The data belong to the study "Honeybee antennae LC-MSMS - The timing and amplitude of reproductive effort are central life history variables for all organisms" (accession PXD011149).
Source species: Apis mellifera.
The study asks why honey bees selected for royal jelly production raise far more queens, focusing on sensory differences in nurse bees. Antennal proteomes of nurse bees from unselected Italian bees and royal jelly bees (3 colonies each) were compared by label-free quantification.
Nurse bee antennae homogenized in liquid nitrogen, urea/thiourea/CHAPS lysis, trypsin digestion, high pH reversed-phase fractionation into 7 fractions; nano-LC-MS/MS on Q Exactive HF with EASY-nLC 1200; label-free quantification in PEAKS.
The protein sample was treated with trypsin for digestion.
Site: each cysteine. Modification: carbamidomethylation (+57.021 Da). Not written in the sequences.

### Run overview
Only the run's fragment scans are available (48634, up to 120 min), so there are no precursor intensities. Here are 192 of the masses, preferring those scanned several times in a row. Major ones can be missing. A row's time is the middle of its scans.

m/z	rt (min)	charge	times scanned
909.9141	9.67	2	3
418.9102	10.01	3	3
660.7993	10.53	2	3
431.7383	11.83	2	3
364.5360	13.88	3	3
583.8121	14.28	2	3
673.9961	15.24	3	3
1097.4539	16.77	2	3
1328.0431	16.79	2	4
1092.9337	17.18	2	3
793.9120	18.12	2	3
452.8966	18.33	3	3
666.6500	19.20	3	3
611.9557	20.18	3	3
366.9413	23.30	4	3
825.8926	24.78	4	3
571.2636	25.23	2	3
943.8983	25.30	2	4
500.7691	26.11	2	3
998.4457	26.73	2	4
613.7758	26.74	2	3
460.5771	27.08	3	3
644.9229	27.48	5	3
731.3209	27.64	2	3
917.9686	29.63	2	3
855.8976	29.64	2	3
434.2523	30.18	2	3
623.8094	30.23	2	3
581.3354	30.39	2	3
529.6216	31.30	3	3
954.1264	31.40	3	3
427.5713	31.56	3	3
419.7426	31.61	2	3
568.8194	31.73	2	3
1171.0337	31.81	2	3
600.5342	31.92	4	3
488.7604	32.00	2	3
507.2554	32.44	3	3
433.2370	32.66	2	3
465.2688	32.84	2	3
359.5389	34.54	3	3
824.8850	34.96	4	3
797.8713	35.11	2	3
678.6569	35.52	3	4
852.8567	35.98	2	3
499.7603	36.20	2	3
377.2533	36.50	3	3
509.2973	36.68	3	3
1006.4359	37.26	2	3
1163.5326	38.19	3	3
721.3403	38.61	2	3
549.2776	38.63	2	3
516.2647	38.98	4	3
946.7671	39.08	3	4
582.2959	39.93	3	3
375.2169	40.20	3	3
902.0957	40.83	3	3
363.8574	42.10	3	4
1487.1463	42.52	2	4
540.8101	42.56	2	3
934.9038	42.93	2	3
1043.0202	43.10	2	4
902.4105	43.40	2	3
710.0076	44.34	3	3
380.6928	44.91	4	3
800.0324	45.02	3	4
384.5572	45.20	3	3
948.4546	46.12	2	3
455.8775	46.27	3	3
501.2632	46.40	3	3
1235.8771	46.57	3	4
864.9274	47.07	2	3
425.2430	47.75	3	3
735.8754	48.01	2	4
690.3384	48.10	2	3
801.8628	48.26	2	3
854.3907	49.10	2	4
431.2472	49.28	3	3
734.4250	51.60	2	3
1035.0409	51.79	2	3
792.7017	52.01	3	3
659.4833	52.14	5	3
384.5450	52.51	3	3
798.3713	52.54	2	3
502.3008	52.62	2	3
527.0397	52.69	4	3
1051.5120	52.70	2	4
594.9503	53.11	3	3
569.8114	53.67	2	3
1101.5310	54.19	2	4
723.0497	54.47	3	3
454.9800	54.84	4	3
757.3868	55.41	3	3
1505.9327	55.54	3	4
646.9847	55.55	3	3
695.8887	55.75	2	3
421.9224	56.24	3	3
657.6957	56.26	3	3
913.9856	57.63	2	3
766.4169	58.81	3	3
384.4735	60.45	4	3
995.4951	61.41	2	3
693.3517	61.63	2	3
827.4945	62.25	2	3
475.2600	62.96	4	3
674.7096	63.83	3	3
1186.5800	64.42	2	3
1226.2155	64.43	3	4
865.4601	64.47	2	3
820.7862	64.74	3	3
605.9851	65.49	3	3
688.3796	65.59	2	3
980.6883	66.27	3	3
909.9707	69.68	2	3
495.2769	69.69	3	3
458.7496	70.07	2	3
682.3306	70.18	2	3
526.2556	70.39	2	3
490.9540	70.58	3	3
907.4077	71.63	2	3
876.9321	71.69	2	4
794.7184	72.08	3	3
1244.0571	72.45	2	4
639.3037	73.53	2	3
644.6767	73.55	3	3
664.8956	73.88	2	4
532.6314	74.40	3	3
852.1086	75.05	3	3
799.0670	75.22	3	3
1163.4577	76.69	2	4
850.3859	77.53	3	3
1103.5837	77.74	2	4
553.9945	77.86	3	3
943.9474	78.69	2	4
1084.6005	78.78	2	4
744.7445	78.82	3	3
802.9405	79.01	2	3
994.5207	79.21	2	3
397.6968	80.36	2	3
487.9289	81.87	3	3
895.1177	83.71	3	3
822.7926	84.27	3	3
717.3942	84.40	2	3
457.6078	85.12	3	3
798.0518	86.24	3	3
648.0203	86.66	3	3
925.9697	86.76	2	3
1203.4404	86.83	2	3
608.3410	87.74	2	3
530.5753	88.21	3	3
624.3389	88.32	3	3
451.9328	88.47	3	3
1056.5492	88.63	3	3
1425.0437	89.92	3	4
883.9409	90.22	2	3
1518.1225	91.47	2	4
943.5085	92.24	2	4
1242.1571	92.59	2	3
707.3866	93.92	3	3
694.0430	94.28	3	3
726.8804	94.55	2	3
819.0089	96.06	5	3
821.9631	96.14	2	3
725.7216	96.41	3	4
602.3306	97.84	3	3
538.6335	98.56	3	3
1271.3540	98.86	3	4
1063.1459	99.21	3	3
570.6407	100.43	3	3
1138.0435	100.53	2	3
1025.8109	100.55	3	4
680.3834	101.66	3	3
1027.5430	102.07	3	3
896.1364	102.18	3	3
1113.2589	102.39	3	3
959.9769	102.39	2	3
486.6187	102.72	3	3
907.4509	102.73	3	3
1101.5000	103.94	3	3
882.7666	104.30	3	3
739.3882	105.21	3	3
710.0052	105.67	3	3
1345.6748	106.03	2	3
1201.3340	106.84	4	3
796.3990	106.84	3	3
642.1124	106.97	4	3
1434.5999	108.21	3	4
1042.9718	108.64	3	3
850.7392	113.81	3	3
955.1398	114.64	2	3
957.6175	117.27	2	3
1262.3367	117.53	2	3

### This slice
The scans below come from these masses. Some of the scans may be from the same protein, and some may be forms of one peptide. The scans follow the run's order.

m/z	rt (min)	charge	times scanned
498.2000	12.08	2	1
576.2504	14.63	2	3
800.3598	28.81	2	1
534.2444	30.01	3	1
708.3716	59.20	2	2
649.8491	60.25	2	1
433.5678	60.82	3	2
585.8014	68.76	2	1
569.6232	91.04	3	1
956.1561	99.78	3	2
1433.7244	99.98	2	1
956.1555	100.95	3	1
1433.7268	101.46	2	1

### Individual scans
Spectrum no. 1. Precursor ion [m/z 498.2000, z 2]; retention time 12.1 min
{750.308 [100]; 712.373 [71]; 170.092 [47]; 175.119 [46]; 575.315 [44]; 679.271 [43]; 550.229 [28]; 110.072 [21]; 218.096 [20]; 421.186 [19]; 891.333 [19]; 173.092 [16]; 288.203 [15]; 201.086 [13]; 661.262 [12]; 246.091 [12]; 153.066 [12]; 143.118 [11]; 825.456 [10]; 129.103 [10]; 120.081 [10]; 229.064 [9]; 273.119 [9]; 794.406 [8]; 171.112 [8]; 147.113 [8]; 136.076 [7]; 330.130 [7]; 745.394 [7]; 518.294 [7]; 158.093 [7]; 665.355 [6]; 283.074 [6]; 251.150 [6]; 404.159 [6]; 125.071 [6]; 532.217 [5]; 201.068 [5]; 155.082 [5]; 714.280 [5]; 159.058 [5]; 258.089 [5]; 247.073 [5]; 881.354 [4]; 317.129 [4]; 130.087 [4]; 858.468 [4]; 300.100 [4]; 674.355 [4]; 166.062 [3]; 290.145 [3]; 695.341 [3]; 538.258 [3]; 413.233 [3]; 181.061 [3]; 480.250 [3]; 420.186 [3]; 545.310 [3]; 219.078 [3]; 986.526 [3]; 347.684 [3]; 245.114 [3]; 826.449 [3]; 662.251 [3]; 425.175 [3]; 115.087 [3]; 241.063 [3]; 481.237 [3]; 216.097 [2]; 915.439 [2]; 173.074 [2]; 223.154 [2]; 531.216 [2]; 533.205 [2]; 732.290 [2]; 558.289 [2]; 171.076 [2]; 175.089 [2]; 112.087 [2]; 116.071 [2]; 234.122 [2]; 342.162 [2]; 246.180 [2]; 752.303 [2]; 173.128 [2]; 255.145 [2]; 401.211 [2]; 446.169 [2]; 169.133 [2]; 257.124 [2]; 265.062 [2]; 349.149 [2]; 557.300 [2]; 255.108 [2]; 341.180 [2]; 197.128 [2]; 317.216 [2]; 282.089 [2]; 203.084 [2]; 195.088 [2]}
Call: NMAEEMDR - very high, 99%
Marked peaks: {"112.087": "imm R-NH3", "158.093": "y1-NH3", "175.119": "y1", "218.096": "a2", "229.064": "b2-NH3", "246.091": "b2", "273.119": "y2-NH3", "290.145": "y2", "300.100": "b3-NH3", "317.129": "b3", "330.130": "internal AEE", "404.159": "y3-NH3", "421.186": "y3", "446.169": "b4", "532.217": "y4-H2O", "533.205": "y4-NH3", "550.229": "y4", "661.262": "y5-H2O", "662.251": "y5-NH3", "679.271": "y5", "750.308": "y6", "881.354": "y7"}

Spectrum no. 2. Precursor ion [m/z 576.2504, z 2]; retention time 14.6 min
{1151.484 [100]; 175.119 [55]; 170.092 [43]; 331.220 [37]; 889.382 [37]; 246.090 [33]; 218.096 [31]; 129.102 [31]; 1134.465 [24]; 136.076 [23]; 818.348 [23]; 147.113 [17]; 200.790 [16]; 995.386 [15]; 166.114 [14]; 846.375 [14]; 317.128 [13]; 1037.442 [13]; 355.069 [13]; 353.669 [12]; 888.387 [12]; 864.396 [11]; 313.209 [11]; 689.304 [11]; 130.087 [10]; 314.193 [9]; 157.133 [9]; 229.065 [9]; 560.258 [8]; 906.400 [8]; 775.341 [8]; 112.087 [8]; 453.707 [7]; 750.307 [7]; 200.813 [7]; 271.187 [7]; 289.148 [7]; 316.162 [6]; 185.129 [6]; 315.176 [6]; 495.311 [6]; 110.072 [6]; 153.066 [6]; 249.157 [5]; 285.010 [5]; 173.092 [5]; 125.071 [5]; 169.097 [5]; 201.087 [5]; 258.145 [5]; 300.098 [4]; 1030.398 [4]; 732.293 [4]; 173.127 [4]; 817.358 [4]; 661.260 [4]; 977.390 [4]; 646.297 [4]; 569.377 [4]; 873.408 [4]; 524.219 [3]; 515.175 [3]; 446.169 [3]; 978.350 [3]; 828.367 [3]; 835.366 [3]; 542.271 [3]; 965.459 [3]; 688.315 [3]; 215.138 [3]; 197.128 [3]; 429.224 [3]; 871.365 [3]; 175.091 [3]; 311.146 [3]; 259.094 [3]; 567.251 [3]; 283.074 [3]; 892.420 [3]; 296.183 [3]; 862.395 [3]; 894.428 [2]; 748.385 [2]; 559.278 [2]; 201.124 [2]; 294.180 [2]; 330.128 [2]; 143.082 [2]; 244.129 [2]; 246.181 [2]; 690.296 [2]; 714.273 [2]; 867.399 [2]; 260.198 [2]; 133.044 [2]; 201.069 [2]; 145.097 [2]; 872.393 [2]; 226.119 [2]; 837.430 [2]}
Compared with scan 1, this peptide measures about 156.10 Da heavier. Shared peaks include that scan's b2, b3, b4 and y1. Shifted by that mass: that scan's y5 to 835.366 (y6 here), y6 to 906.400 (y7 here), y7 to 1037.442 (y8 here).
Call: NMAEEMDRR - very high, 99%
Marked peaks: {"112.087": "imm R-NH3", "175.119": "y1", "218.096": "a2", "229.065": "b2-NH3", "246.090": "b2", "289.148": "y4^2", "300.098": "b3-NH3", "313.209": "y2-H2O", "314.193": "y2-NH3", "317.128": "b3", "330.128": "internal AEE", "331.220": "y2", "353.669": "y5^2", "429.224": "y3-NH3", "446.169": "b4", "453.707": "y7^2", "559.278": "y4-H2O", "560.258": "y4-NH3", "567.251": "p-H2O^2", "688.315": "y5-H2O", "689.304": "y5-NH3", "817.358": "y6-H2O", "818.348": "y6-NH3", "835.366": "y6", "889.382": "y7-NH3", "906.400": "y7", "977.390": "b8", "1037.442": "y8", "1151.484": "p"}

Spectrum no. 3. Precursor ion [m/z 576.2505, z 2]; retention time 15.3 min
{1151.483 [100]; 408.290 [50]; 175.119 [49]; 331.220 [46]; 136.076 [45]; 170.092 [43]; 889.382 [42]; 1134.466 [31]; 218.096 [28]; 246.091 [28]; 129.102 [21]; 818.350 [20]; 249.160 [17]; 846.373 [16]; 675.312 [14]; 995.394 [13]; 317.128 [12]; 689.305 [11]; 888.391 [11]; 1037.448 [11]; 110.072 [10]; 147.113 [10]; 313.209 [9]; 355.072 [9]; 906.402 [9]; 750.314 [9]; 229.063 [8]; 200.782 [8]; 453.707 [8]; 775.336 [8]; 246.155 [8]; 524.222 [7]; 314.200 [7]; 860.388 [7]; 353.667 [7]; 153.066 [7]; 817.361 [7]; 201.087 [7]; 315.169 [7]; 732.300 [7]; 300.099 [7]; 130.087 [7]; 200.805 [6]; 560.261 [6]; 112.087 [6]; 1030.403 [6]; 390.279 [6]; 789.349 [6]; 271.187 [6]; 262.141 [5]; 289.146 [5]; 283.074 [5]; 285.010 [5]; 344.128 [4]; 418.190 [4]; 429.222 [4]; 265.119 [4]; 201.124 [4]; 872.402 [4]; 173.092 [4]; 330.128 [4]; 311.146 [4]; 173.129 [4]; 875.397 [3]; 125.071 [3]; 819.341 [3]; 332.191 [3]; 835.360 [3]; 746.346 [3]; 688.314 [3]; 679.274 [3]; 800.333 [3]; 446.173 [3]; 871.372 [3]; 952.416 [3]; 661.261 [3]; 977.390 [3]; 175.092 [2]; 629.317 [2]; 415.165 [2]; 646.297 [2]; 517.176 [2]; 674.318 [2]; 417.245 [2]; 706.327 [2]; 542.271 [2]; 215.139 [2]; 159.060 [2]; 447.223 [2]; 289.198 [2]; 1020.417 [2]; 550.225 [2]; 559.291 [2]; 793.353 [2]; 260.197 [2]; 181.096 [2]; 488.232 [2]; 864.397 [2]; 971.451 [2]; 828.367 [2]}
The same precursor as scan 2. Shared peaks include scan 2's y1, y2, y4^2, y5^2, y6, y7, y7^2 and y8.
Call: NMAEEMDRR - very high, 99%
Marked peaks: {"112.087": "imm R-NH3", "175.119": "y1", "218.096": "a2", "229.063": "b2-NH3", "246.091": "b2", "289.146": "y4^2", "300.099": "b3-NH3", "313.209": "y2-H2O", "317.128": "b3", "330.128": "internal AEE", "331.220": "y2", "353.667": "y5^2", "418.190": "y6^2", "429.222": "y3-NH3", "446.173": "b4", "453.707": "y7^2", "560.261": "y4-NH3", "688.314": "y5-H2O", "689.305": "y5-NH3", "706.327": "y5", "817.361": "y6-H2O", "818.350": "y6-NH3", "835.360": "y6", "888.391": "y7-H2O", "889.382": "y7-NH3", "906.402": "y7", "977.390": "b8", "1020.417": "y8-NH3", "1037.448": "y8"}

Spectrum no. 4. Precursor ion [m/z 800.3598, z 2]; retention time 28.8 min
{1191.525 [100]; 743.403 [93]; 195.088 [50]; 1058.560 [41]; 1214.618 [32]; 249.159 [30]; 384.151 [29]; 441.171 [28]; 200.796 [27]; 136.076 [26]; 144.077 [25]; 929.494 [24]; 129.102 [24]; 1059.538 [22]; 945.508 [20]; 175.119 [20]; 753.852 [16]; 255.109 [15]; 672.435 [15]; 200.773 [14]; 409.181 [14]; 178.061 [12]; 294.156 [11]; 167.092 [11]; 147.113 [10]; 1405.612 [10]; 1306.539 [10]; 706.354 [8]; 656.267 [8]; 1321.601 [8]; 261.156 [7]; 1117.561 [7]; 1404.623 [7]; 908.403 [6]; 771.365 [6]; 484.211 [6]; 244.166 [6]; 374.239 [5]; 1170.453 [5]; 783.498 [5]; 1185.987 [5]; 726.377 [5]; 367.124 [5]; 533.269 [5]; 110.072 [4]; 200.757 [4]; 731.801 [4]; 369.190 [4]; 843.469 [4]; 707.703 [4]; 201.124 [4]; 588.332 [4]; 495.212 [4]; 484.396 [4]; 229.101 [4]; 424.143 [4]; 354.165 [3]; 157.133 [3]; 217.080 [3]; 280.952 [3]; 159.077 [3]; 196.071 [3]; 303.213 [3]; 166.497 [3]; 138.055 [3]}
Call: GHVDPGESDMESALR - high, 90%
Marked peaks: {"110.072": "imm H", "167.092": "a2", "175.119": "y1", "195.088": "b2", "294.156": "b3", "409.181": "b4", "706.354": "y6", "908.403": "y8", "1191.525": "y11", "1306.539": "y12", "1405.612": "y13"}

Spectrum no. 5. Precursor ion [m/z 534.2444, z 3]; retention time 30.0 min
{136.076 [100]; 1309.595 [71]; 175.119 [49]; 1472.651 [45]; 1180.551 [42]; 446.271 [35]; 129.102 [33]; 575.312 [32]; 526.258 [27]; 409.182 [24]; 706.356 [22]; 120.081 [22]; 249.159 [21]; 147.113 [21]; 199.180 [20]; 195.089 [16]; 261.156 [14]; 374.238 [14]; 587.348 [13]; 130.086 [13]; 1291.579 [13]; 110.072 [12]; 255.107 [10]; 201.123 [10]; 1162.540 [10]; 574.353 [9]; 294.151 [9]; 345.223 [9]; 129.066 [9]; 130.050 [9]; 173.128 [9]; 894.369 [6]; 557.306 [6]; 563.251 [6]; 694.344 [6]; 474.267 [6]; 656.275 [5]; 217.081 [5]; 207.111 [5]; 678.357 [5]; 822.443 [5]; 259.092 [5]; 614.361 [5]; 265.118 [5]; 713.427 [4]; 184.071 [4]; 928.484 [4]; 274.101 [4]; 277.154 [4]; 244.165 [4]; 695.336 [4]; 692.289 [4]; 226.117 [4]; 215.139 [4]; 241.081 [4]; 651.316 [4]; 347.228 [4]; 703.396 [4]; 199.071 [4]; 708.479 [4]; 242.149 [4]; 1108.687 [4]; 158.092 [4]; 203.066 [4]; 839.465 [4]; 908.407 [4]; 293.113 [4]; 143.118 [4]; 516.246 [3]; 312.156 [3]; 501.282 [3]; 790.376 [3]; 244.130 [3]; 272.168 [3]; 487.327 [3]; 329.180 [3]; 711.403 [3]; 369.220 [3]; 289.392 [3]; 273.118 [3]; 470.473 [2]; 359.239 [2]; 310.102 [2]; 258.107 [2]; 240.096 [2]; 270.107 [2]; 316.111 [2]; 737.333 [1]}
Call: GHVDPGESDMESALR selected as M+1 - very high, 99%
Marked peaks: {"110.072": "imm H", "158.092": "y1-NH3", "175.119": "y1", "195.089": "b2", "270.107": "internal DPG", "274.101": "internal GES", "294.151": "b3", "312.156": "internal VDP", "359.239": "y3", "409.182": "b4", "446.271": "y4", "557.306": "y5-H2O", "563.251": "b6", "575.312": "y5", "692.289": "b7", "706.356": "y6", "894.369": "b9", "908.407": "y8"}

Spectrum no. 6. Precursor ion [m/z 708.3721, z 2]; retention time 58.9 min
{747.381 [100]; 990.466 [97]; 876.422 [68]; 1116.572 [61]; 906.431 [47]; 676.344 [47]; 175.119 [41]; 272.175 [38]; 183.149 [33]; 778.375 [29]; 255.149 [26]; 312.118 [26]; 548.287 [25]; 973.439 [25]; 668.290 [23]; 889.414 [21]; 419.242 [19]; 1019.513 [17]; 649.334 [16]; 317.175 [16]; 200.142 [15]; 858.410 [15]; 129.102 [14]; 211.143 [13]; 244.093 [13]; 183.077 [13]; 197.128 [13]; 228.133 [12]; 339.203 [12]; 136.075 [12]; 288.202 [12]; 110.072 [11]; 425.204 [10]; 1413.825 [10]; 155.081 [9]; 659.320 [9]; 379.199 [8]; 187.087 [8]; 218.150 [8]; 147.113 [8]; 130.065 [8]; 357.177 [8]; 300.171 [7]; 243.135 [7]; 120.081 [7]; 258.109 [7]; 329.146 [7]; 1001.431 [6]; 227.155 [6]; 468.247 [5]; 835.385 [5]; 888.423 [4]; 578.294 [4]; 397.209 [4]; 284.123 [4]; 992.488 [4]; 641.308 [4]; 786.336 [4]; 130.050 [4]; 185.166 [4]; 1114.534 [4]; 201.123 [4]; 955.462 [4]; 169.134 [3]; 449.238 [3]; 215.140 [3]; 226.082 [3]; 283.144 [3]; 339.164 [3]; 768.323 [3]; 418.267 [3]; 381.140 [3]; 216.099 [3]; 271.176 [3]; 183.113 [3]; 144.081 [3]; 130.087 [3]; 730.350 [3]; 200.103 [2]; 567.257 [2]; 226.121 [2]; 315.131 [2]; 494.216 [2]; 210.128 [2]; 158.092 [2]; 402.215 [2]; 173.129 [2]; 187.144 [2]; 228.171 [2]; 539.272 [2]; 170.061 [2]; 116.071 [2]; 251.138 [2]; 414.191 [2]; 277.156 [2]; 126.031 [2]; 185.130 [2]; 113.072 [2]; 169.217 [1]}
Call: WLPLQEACSIAK - very high, 99%
Marked peaks: {"129.102": "y1-H2O", "130.087": "y1-NH3", "147.113": "y1", "201.123": "y2-NH3", "218.150": "y2", "272.175": "a2", "300.171": "b2", "329.146": "internal QEA", "339.203": "internal PLQ", "418.267": "y4", "468.247": "internal PLQE", "578.294": "y5", "649.334": "y6", "778.375": "y7", "888.423": "y8-H2O", "889.414": "y8-NH3", "906.431": "y8", "1019.513": "y9", "1116.572": "y10"}

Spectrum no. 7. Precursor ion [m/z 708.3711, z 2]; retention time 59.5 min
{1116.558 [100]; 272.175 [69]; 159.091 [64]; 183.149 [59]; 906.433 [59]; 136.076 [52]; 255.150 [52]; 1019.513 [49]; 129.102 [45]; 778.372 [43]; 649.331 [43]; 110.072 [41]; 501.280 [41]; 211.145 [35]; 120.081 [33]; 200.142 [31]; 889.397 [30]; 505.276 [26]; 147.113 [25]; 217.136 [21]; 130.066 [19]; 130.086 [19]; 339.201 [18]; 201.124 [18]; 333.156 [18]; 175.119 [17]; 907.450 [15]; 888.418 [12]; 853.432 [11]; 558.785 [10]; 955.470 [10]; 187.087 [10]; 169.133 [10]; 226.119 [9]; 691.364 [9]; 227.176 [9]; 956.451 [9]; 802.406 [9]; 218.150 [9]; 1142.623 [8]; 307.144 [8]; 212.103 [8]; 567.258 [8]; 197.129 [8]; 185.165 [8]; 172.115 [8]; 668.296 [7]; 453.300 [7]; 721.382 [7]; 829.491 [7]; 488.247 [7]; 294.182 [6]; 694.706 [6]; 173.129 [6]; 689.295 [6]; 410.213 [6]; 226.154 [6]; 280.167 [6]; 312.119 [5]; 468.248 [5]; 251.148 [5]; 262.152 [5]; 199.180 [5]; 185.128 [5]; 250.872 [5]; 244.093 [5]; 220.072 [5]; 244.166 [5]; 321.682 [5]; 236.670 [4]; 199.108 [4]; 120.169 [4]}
Same precursor as scan 6. The peaks in common include scan 6's y1, y2, y6, y7, y8, y9 and y10.
Call: WLPLQEACSIAK - very high, 99%
Marked peaks: {"129.102": "y1-H2O", "130.086": "y1-NH3", "147.113": "y1", "159.091": "imm W", "183.149": "internal LP-CO", "185.128": "internal IA", "201.124": "y2-NH3", "211.145": "internal LP", "218.150": "y2", "272.175": "a2", "339.201": "internal PLQ", "558.785": "y10^2", "649.331": "y6", "778.372": "y7", "888.418": "y8-H2O", "889.397": "y8-NH3", "906.433": "y8", "1019.513": "y9", "1116.558": "y10"}

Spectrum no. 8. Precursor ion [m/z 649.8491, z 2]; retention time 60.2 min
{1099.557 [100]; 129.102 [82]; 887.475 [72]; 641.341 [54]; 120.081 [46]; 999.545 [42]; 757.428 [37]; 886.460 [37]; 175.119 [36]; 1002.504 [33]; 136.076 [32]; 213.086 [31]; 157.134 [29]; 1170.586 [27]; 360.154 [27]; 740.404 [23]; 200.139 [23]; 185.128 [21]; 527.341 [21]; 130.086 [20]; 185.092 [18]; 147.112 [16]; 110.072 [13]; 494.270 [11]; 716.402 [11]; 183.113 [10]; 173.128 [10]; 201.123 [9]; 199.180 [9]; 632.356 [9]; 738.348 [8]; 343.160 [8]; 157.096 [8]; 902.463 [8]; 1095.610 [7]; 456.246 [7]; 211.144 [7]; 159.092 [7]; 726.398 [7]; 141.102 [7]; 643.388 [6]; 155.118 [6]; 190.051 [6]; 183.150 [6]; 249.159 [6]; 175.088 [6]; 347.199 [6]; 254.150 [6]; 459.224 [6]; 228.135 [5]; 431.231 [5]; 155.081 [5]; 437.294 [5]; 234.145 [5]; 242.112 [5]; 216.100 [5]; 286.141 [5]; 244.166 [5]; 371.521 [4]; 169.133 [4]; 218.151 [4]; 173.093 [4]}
Call: KAPDFVFFATR - very high, 99%
Marked peaks: {"120.081": "imm F", "155.081": "internal AT-H2O", "173.093": "internal AT", "175.119": "y1", "183.113": "b2-NH3", "185.092": "internal PD-CO", "200.139": "b2", "213.086": "internal PD", "347.199": "y3", "360.154": "internal PDF", "459.224": "internal PDFV", "494.270": "y4", "641.341": "y5", "740.404": "y6", "887.475": "y7", "1002.504": "y8", "1099.557": "y9", "1170.586": "y10"}

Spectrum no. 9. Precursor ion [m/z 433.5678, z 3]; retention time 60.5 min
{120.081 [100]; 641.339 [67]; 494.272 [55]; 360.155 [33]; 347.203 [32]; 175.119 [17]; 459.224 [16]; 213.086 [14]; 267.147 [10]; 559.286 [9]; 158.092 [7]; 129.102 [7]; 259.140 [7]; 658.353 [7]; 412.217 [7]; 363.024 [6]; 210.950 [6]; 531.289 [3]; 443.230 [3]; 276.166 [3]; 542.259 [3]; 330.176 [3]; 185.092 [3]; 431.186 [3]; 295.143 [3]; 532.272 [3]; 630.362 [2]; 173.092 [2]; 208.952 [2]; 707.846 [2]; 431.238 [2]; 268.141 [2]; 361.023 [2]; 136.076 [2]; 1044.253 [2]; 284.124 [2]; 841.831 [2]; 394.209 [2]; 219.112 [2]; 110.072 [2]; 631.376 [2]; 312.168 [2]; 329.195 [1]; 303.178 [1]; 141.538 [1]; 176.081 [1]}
The same neutral mass as scan 8, at another charge and at about the same time. The peaks in common include that scan's y1, y3, y4 and y5.
Call: KAPDFVFFATR - very high, 99%
Marked peaks: {"120.081": "imm F", "158.092": "y1-NH3", "173.092": "internal AT", "175.119": "y1", "185.092": "internal PD-CO", "213.086": "internal PD", "219.112": "internal FA", "259.140": "y2-NH3", "267.147": "internal FF-CO", "276.166": "y2", "284.124": "internal APD", "295.143": "internal FF", "312.168": "y5-H2O^2", "329.195": "y3-H2O", "330.176": "y3-NH3", "347.203": "y3", "360.155": "internal PDF", "394.209": "b4-H2O", "412.217": "b4", "459.224": "internal PDFV", "494.272": "y4", "531.289": "a5", "542.259": "b5-NH3", "559.286": "b5", "630.362": "a6", "641.339": "y5", "658.353": "b6"}

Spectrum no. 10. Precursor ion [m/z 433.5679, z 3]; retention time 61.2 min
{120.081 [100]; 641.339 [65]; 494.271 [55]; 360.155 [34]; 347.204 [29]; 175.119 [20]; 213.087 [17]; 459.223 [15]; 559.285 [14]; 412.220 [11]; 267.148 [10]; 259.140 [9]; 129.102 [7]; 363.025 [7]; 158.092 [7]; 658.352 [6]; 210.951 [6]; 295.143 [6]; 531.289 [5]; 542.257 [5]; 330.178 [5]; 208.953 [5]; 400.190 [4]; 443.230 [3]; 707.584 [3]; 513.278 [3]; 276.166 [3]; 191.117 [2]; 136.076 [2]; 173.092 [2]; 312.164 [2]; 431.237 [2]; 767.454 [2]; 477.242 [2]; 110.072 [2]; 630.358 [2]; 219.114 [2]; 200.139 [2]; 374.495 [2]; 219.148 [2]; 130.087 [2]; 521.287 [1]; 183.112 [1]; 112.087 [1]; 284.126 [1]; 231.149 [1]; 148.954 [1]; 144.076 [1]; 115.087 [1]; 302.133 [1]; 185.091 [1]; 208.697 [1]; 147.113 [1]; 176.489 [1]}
Same precursor as scan 9. The peaks in common include scan 9's b4, b5, b6, y1, y2, y3, y4 and y5.
Call: KAPDFVFFATR - very high, 99%
Marked peaks: {"112.087": "imm R-NH3", "120.081": "imm F", "158.092": "y1-NH3", "173.092": "internal AT", "175.119": "y1", "183.112": "b2-NH3", "185.091": "internal PD-CO", "191.117": "internal FA-CO", "200.139": "b2", "213.087": "internal PD", "219.114": "internal FA", "259.140": "y2-NH3", "267.148": "internal FF-CO", "276.166": "y2", "284.126": "internal APD", "295.143": "internal FF", "330.178": "y3-NH3", "347.204": "y3", "360.155": "internal PDF", "412.220": "b4", "459.223": "internal PDFV", "477.242": "y4-NH3", "494.271": "y4", "531.289": "a5", "542.257": "b5-NH3", "559.285": "b5", "630.358": "a6", "641.339": "y5", "658.352": "b6"}

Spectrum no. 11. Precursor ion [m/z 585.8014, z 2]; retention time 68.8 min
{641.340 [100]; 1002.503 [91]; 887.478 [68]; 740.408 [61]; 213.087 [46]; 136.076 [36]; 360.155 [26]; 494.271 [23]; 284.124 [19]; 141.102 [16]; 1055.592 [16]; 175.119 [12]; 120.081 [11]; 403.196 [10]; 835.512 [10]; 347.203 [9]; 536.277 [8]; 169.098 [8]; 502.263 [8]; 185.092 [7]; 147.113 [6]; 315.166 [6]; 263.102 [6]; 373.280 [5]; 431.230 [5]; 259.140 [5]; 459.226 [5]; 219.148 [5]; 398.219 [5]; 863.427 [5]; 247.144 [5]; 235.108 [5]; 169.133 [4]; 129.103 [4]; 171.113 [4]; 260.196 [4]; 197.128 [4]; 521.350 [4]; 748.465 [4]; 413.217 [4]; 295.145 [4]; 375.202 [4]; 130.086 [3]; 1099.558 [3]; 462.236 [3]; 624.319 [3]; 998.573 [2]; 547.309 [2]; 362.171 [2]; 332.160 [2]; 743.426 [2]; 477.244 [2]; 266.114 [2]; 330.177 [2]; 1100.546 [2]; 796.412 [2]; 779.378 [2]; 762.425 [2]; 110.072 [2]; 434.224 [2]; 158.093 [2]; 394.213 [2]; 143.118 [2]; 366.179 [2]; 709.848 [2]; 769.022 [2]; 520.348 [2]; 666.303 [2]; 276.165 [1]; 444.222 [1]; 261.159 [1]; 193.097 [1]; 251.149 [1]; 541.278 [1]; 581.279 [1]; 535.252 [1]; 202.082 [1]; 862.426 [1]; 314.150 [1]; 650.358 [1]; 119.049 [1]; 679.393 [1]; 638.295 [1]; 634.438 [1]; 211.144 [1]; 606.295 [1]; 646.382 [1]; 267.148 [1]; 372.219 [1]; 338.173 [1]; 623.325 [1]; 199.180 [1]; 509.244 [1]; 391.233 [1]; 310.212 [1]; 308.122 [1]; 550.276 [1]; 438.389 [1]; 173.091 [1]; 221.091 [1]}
Relative to scan 9, the neutral mass is about 128.09 Da lighter. The peaks in common include scan 9's y1, y2, y3, y4 and y5. Moved by the same mass: scan 9's b4 to 284.124 (b3 here).
Call: APDFVFFATR - very high, 99%
Marked peaks: {"120.081": "imm F", "141.102": "a2", "158.093": "y1-NH3", "169.098": "b2", "173.091": "internal AT", "175.119": "y1", "185.092": "internal PD-CO", "213.087": "internal PD", "219.148": "internal FV-CO", "235.108": "internal DF-CO", "247.144": "internal FV", "259.140": "y2-NH3", "263.102": "internal DF", "266.114": "b3-H2O", "267.148": "internal FF-CO", "276.165": "y2", "284.124": "b3", "295.145": "internal FF", "330.177": "y3-NH3", "347.203": "y3", "360.155": "internal PDF", "362.171": "internal DFV", "366.179": "internal FFA", "394.213": "internal FVF", "459.226": "internal PDFV", "477.244": "y4-NH3", "494.271": "y4", "541.278": "y9-H2O^2", "550.276": "y9^2", "606.295": "internal PDFVF", "623.325": "y5-H2O", "624.319": "y5-NH3", "641.340": "y5", "740.408": "y6", "887.478": "y7", "1002.503": "y8", "1099.558": "y9"}

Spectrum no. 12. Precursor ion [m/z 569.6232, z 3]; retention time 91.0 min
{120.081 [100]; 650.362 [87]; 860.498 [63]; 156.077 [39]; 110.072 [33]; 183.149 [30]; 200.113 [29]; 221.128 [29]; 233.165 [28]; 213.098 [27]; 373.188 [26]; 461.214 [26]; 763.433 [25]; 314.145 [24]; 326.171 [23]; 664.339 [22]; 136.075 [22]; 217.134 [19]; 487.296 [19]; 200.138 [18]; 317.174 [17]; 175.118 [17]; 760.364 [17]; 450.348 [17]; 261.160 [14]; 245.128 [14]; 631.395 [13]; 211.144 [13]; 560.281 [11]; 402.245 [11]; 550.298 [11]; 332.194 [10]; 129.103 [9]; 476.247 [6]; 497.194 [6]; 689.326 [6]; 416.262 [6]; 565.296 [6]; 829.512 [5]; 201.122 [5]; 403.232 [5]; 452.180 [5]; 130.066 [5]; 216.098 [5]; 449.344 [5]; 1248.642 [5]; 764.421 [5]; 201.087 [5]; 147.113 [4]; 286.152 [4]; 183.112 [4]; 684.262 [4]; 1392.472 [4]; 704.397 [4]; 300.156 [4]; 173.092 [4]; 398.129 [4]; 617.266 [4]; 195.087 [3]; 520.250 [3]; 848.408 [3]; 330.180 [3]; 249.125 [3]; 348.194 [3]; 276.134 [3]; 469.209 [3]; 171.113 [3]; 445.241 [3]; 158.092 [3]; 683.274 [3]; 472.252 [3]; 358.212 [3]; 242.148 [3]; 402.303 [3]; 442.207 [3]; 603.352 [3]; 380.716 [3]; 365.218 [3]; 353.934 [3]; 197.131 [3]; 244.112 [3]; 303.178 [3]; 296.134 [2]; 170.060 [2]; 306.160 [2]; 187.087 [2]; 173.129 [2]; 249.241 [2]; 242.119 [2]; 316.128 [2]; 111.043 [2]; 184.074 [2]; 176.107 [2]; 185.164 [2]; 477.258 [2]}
Call: no confident match

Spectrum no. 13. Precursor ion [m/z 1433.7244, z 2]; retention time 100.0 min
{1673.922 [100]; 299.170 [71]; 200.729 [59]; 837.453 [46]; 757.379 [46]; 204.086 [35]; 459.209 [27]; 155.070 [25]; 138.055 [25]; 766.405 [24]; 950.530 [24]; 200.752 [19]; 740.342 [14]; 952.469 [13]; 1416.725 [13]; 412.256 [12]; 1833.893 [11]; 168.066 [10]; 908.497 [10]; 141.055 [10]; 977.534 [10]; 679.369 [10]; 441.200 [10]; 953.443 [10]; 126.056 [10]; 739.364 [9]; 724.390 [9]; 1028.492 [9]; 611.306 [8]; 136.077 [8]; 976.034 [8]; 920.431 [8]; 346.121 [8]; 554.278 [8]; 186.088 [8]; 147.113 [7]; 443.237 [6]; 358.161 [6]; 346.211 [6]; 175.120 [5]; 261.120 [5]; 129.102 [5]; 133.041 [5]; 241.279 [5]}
Call: NAILTDEIYCPPETSVLLASYAVQAK - high, 90%
Marked peaks: {"129.102": "y1-H2O", "136.077": "imm Y", "147.113": "y1", "186.088": "b2", "299.170": "b3", "346.211": "y3", "358.161": "internal DEI", "412.256": "b4", "459.209": "internal LTDE", "611.306": "b6-NH3", "679.369": "y6", "739.364": "b7-H2O", "740.342": "b7-NH3", "757.379": "b7", "766.405": "y7", "837.453": "y8", "950.530": "y9", "1673.922": "y16"}

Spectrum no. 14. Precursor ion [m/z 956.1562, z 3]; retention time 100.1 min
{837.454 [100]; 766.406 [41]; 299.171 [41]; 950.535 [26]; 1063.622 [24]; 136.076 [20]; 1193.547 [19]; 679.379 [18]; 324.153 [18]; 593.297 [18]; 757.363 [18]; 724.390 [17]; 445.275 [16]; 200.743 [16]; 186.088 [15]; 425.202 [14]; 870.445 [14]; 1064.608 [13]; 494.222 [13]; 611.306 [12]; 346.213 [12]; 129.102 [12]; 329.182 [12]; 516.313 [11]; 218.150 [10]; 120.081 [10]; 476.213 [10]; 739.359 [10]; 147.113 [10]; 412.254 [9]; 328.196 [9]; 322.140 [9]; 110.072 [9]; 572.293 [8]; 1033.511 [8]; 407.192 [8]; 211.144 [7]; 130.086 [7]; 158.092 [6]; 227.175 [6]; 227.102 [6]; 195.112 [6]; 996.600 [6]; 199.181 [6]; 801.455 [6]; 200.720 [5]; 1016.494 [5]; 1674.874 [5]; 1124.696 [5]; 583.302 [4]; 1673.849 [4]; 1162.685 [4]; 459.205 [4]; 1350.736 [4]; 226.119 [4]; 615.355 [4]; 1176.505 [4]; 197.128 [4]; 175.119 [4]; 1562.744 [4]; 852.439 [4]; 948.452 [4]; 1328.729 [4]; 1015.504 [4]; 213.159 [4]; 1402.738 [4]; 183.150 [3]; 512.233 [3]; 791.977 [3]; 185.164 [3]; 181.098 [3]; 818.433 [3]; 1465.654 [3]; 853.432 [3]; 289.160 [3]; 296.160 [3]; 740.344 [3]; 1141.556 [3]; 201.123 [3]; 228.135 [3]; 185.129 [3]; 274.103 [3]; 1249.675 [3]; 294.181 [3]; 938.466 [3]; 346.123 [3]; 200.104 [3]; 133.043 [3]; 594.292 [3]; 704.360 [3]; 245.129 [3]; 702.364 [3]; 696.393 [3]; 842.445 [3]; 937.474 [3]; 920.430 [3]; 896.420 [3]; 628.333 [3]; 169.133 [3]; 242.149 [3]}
The same neutral mass as scan 13, in a different charge state and at about the same time. Recurring here: scan 13's b4, b7, y1, y3, y6, y7, y8 and y9.
Call: NAILTDEIYCPPETSVLLASYAVQAK - very high, 99%
Marked peaks: {"129.102": "y1-H2O", "130.086": "y1-NH3", "133.043": "imm C(cam)", "136.076": "imm Y", "147.113": "y1", "158.092": "a2", "185.129": "internal AI", "185.164": "internal VL-CO", "186.088": "b2", "195.112": "internal PP", "199.181": "internal IL-CO", "200.104": "internal QA", "201.123": "y2-NH3", "213.159": "internal VL", "218.150": "y2", "227.102": "internal PE", "227.175": "internal IL", "228.135": "internal VQ", "299.171": "b3", "322.140": "internal ASY", "324.153": "internal PPE", "328.196": "y3-H2O", "329.182": "y3-NH3", "346.123": "internal TDE", "346.213": "y3", "412.254": "b4", "425.202": "internal PPET", "445.275": "y4", "459.205": "internal LTDE", "512.233": "internal PPETS", "516.313": "y5", "611.306": "b6-NH3", "628.333": "b6", "679.379": "y6", "739.359": "b7-H2O", "740.344": "b7-NH3", "757.363": "b7", "766.406": "y7", "837.454": "y8", "852.439": "b8-H2O", "853.432": "b8-NH3", "870.445": "b8", "950.535": "y9", "1015.504": "b9-H2O", "1016.494": "b9-NH3", "1033.511": "b9", "1063.622": "y10", "1162.685": "y11", "1176.505": "b10-NH3", "1193.547": "b10", "1350.736": "y13"}

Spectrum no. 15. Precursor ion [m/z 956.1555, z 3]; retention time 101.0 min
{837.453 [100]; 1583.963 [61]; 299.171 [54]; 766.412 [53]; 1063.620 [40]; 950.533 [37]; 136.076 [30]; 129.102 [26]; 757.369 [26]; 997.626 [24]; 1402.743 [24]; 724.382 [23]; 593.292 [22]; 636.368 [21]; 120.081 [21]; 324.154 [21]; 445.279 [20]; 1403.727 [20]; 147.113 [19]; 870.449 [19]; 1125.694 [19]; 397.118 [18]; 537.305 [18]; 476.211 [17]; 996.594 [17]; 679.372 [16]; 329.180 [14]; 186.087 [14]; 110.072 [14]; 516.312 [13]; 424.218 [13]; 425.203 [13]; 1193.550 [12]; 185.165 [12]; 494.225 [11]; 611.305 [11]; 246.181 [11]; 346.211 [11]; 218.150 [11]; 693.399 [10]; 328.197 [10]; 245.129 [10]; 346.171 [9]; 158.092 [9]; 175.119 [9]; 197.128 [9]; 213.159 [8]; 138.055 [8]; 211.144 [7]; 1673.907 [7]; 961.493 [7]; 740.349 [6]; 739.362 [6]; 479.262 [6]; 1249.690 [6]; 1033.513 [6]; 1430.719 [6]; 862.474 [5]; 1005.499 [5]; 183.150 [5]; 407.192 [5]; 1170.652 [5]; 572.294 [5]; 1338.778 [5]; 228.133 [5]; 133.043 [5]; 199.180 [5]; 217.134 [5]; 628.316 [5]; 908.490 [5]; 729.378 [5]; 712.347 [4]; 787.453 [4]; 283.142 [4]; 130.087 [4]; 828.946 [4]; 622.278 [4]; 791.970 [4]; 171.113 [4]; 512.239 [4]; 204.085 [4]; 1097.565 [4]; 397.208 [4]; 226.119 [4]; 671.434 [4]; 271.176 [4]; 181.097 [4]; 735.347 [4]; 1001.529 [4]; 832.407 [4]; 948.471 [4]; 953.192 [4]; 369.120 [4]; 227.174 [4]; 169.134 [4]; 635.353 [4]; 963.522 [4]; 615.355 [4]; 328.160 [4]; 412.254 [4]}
The same precursor as scan 14. The peaks in common include scan 14's y3, y4, y5, y6, y7, y8, y9 and y10.
Call: NAILTDEIYCPPETSVLLASYAVQAK - very high, 99%
Marked peaks: {"129.102": "y1-H2O", "130.087": "y1-NH3", "133.043": "imm C(cam)", "136.076": "imm Y", "147.113": "y1", "158.092": "a2", "171.113": "internal AV", "185.165": "internal VL-CO", "186.087": "b2", "199.180": "internal IL-CO", "213.159": "internal VL", "218.150": "y2", "227.174": "internal IL", "228.133": "internal VQ", "271.176": "a3", "299.171": "b3", "324.154": "internal PPE", "328.197": "y3-H2O", "329.180": "y3-NH3", "346.211": "y3", "412.254": "b4", "425.203": "internal PPET", "445.279": "y4", "516.312": "y5", "611.305": "b6-NH3", "679.372": "y6", "729.378": "a7", "739.362": "b7-H2O", "740.349": "b7-NH3", "757.369": "b7", "766.412": "y7", "828.946": "y16-NH3^2", "837.453": "y8", "870.449": "b8", "950.533": "y9", "1033.513": "b9", "1063.620": "y10", "1193.550": "b10", "1249.690": "y12", "1673.907": "y16"}

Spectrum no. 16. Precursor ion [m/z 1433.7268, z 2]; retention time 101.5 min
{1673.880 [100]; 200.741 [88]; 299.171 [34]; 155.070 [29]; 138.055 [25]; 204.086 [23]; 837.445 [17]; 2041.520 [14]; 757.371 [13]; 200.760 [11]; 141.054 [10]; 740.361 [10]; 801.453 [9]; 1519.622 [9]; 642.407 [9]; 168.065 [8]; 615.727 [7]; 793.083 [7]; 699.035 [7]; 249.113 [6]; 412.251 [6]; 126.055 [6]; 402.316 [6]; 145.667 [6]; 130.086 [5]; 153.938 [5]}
Same precursor as scan 13. The peaks in common include that scan's b3, b4, b7 and y8.
Call: NAILTDEIYCPPETSVLLASYAVQAK - low, 60%; else another sequence or form - low, 40%
Marked peaks: {"130.086": "y1-NH3", "299.171": "b3", "412.251": "b4", "757.371": "b7", "837.445": "y8"}

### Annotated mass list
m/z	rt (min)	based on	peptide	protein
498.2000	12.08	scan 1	NMAEEMDR	Moesin/ezrin/radixin homolog 1 (A0A7M7LRJ2)
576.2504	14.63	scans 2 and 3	NMAEEMDRR	Moesin/ezrin/radixin homolog 1 (A0A7M7LRJ2)
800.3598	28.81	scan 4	GHVDPGESDMESALR	Bis(5'-nucleosyl)-tetraphosphatase [asymmetrical] (A0A7M7FY19)
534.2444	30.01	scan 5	GHVDPGESDMESALR selected as M+1	Bis(5'-nucleosyl)-tetraphosphatase [asymmetrical] (A0A7M7FY19)
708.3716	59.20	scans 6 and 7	WLPLQEACSIAK	Bis(5'-nucleosyl)-tetraphosphatase [asymmetrical] (A0A7M7FY19)
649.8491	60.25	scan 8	KAPDFVFFATR	Moesin/ezrin/radixin homolog 1 (A0A7M7LRJ2)
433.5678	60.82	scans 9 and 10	KAPDFVFFATR	Moesin/ezrin/radixin homolog 1 (A0A7M7LRJ2)
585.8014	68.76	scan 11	APDFVFFATR	Moesin/ezrin/radixin homolog 1 (A0A7M7LRJ2)
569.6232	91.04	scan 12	not assigned	-
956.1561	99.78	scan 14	NAILTDEIYCPPETSVLLASYAVQAK	Moesin/ezrin/radixin homolog 1 (A0A7M7LRJ2)
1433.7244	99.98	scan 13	NAILTDEIYCPPETSVLLASYAVQAK	Moesin/ezrin/radixin homolog 1 (A0A7M7LRJ2)
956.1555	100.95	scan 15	NAILTDEIYCPPETSVLLASYAVQAK	Moesin/ezrin/radixin homolog 1 (A0A7M7LRJ2)
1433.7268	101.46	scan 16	NAILTDEIYCPPETSVLLASYAVQAK (uncertain)	Moesin/ezrin/radixin homolog 1 (A0A7M7LRJ2), if the peptide is right

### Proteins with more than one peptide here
- Scans 1, 2, 3, 8, 9, 10, 11, 13, 14 and 15: 5 peptides of Moesin/ezrin/radixin homolog 1 (LOC412799, A0A7M7LRJ2). These scans cover residues 120-145, 275-285 and 358-366 of its 584 residues. Scan 16 may belong here too.
- Scans 4, 5, 6 and 7: 2 peptides of Bis(5'-nucleosyl)-tetraphosphatase [asymmetrical] (LOC724681, A0A7M7FY19). These scans cover residues 38-52 and 111-122 of its 142 residues.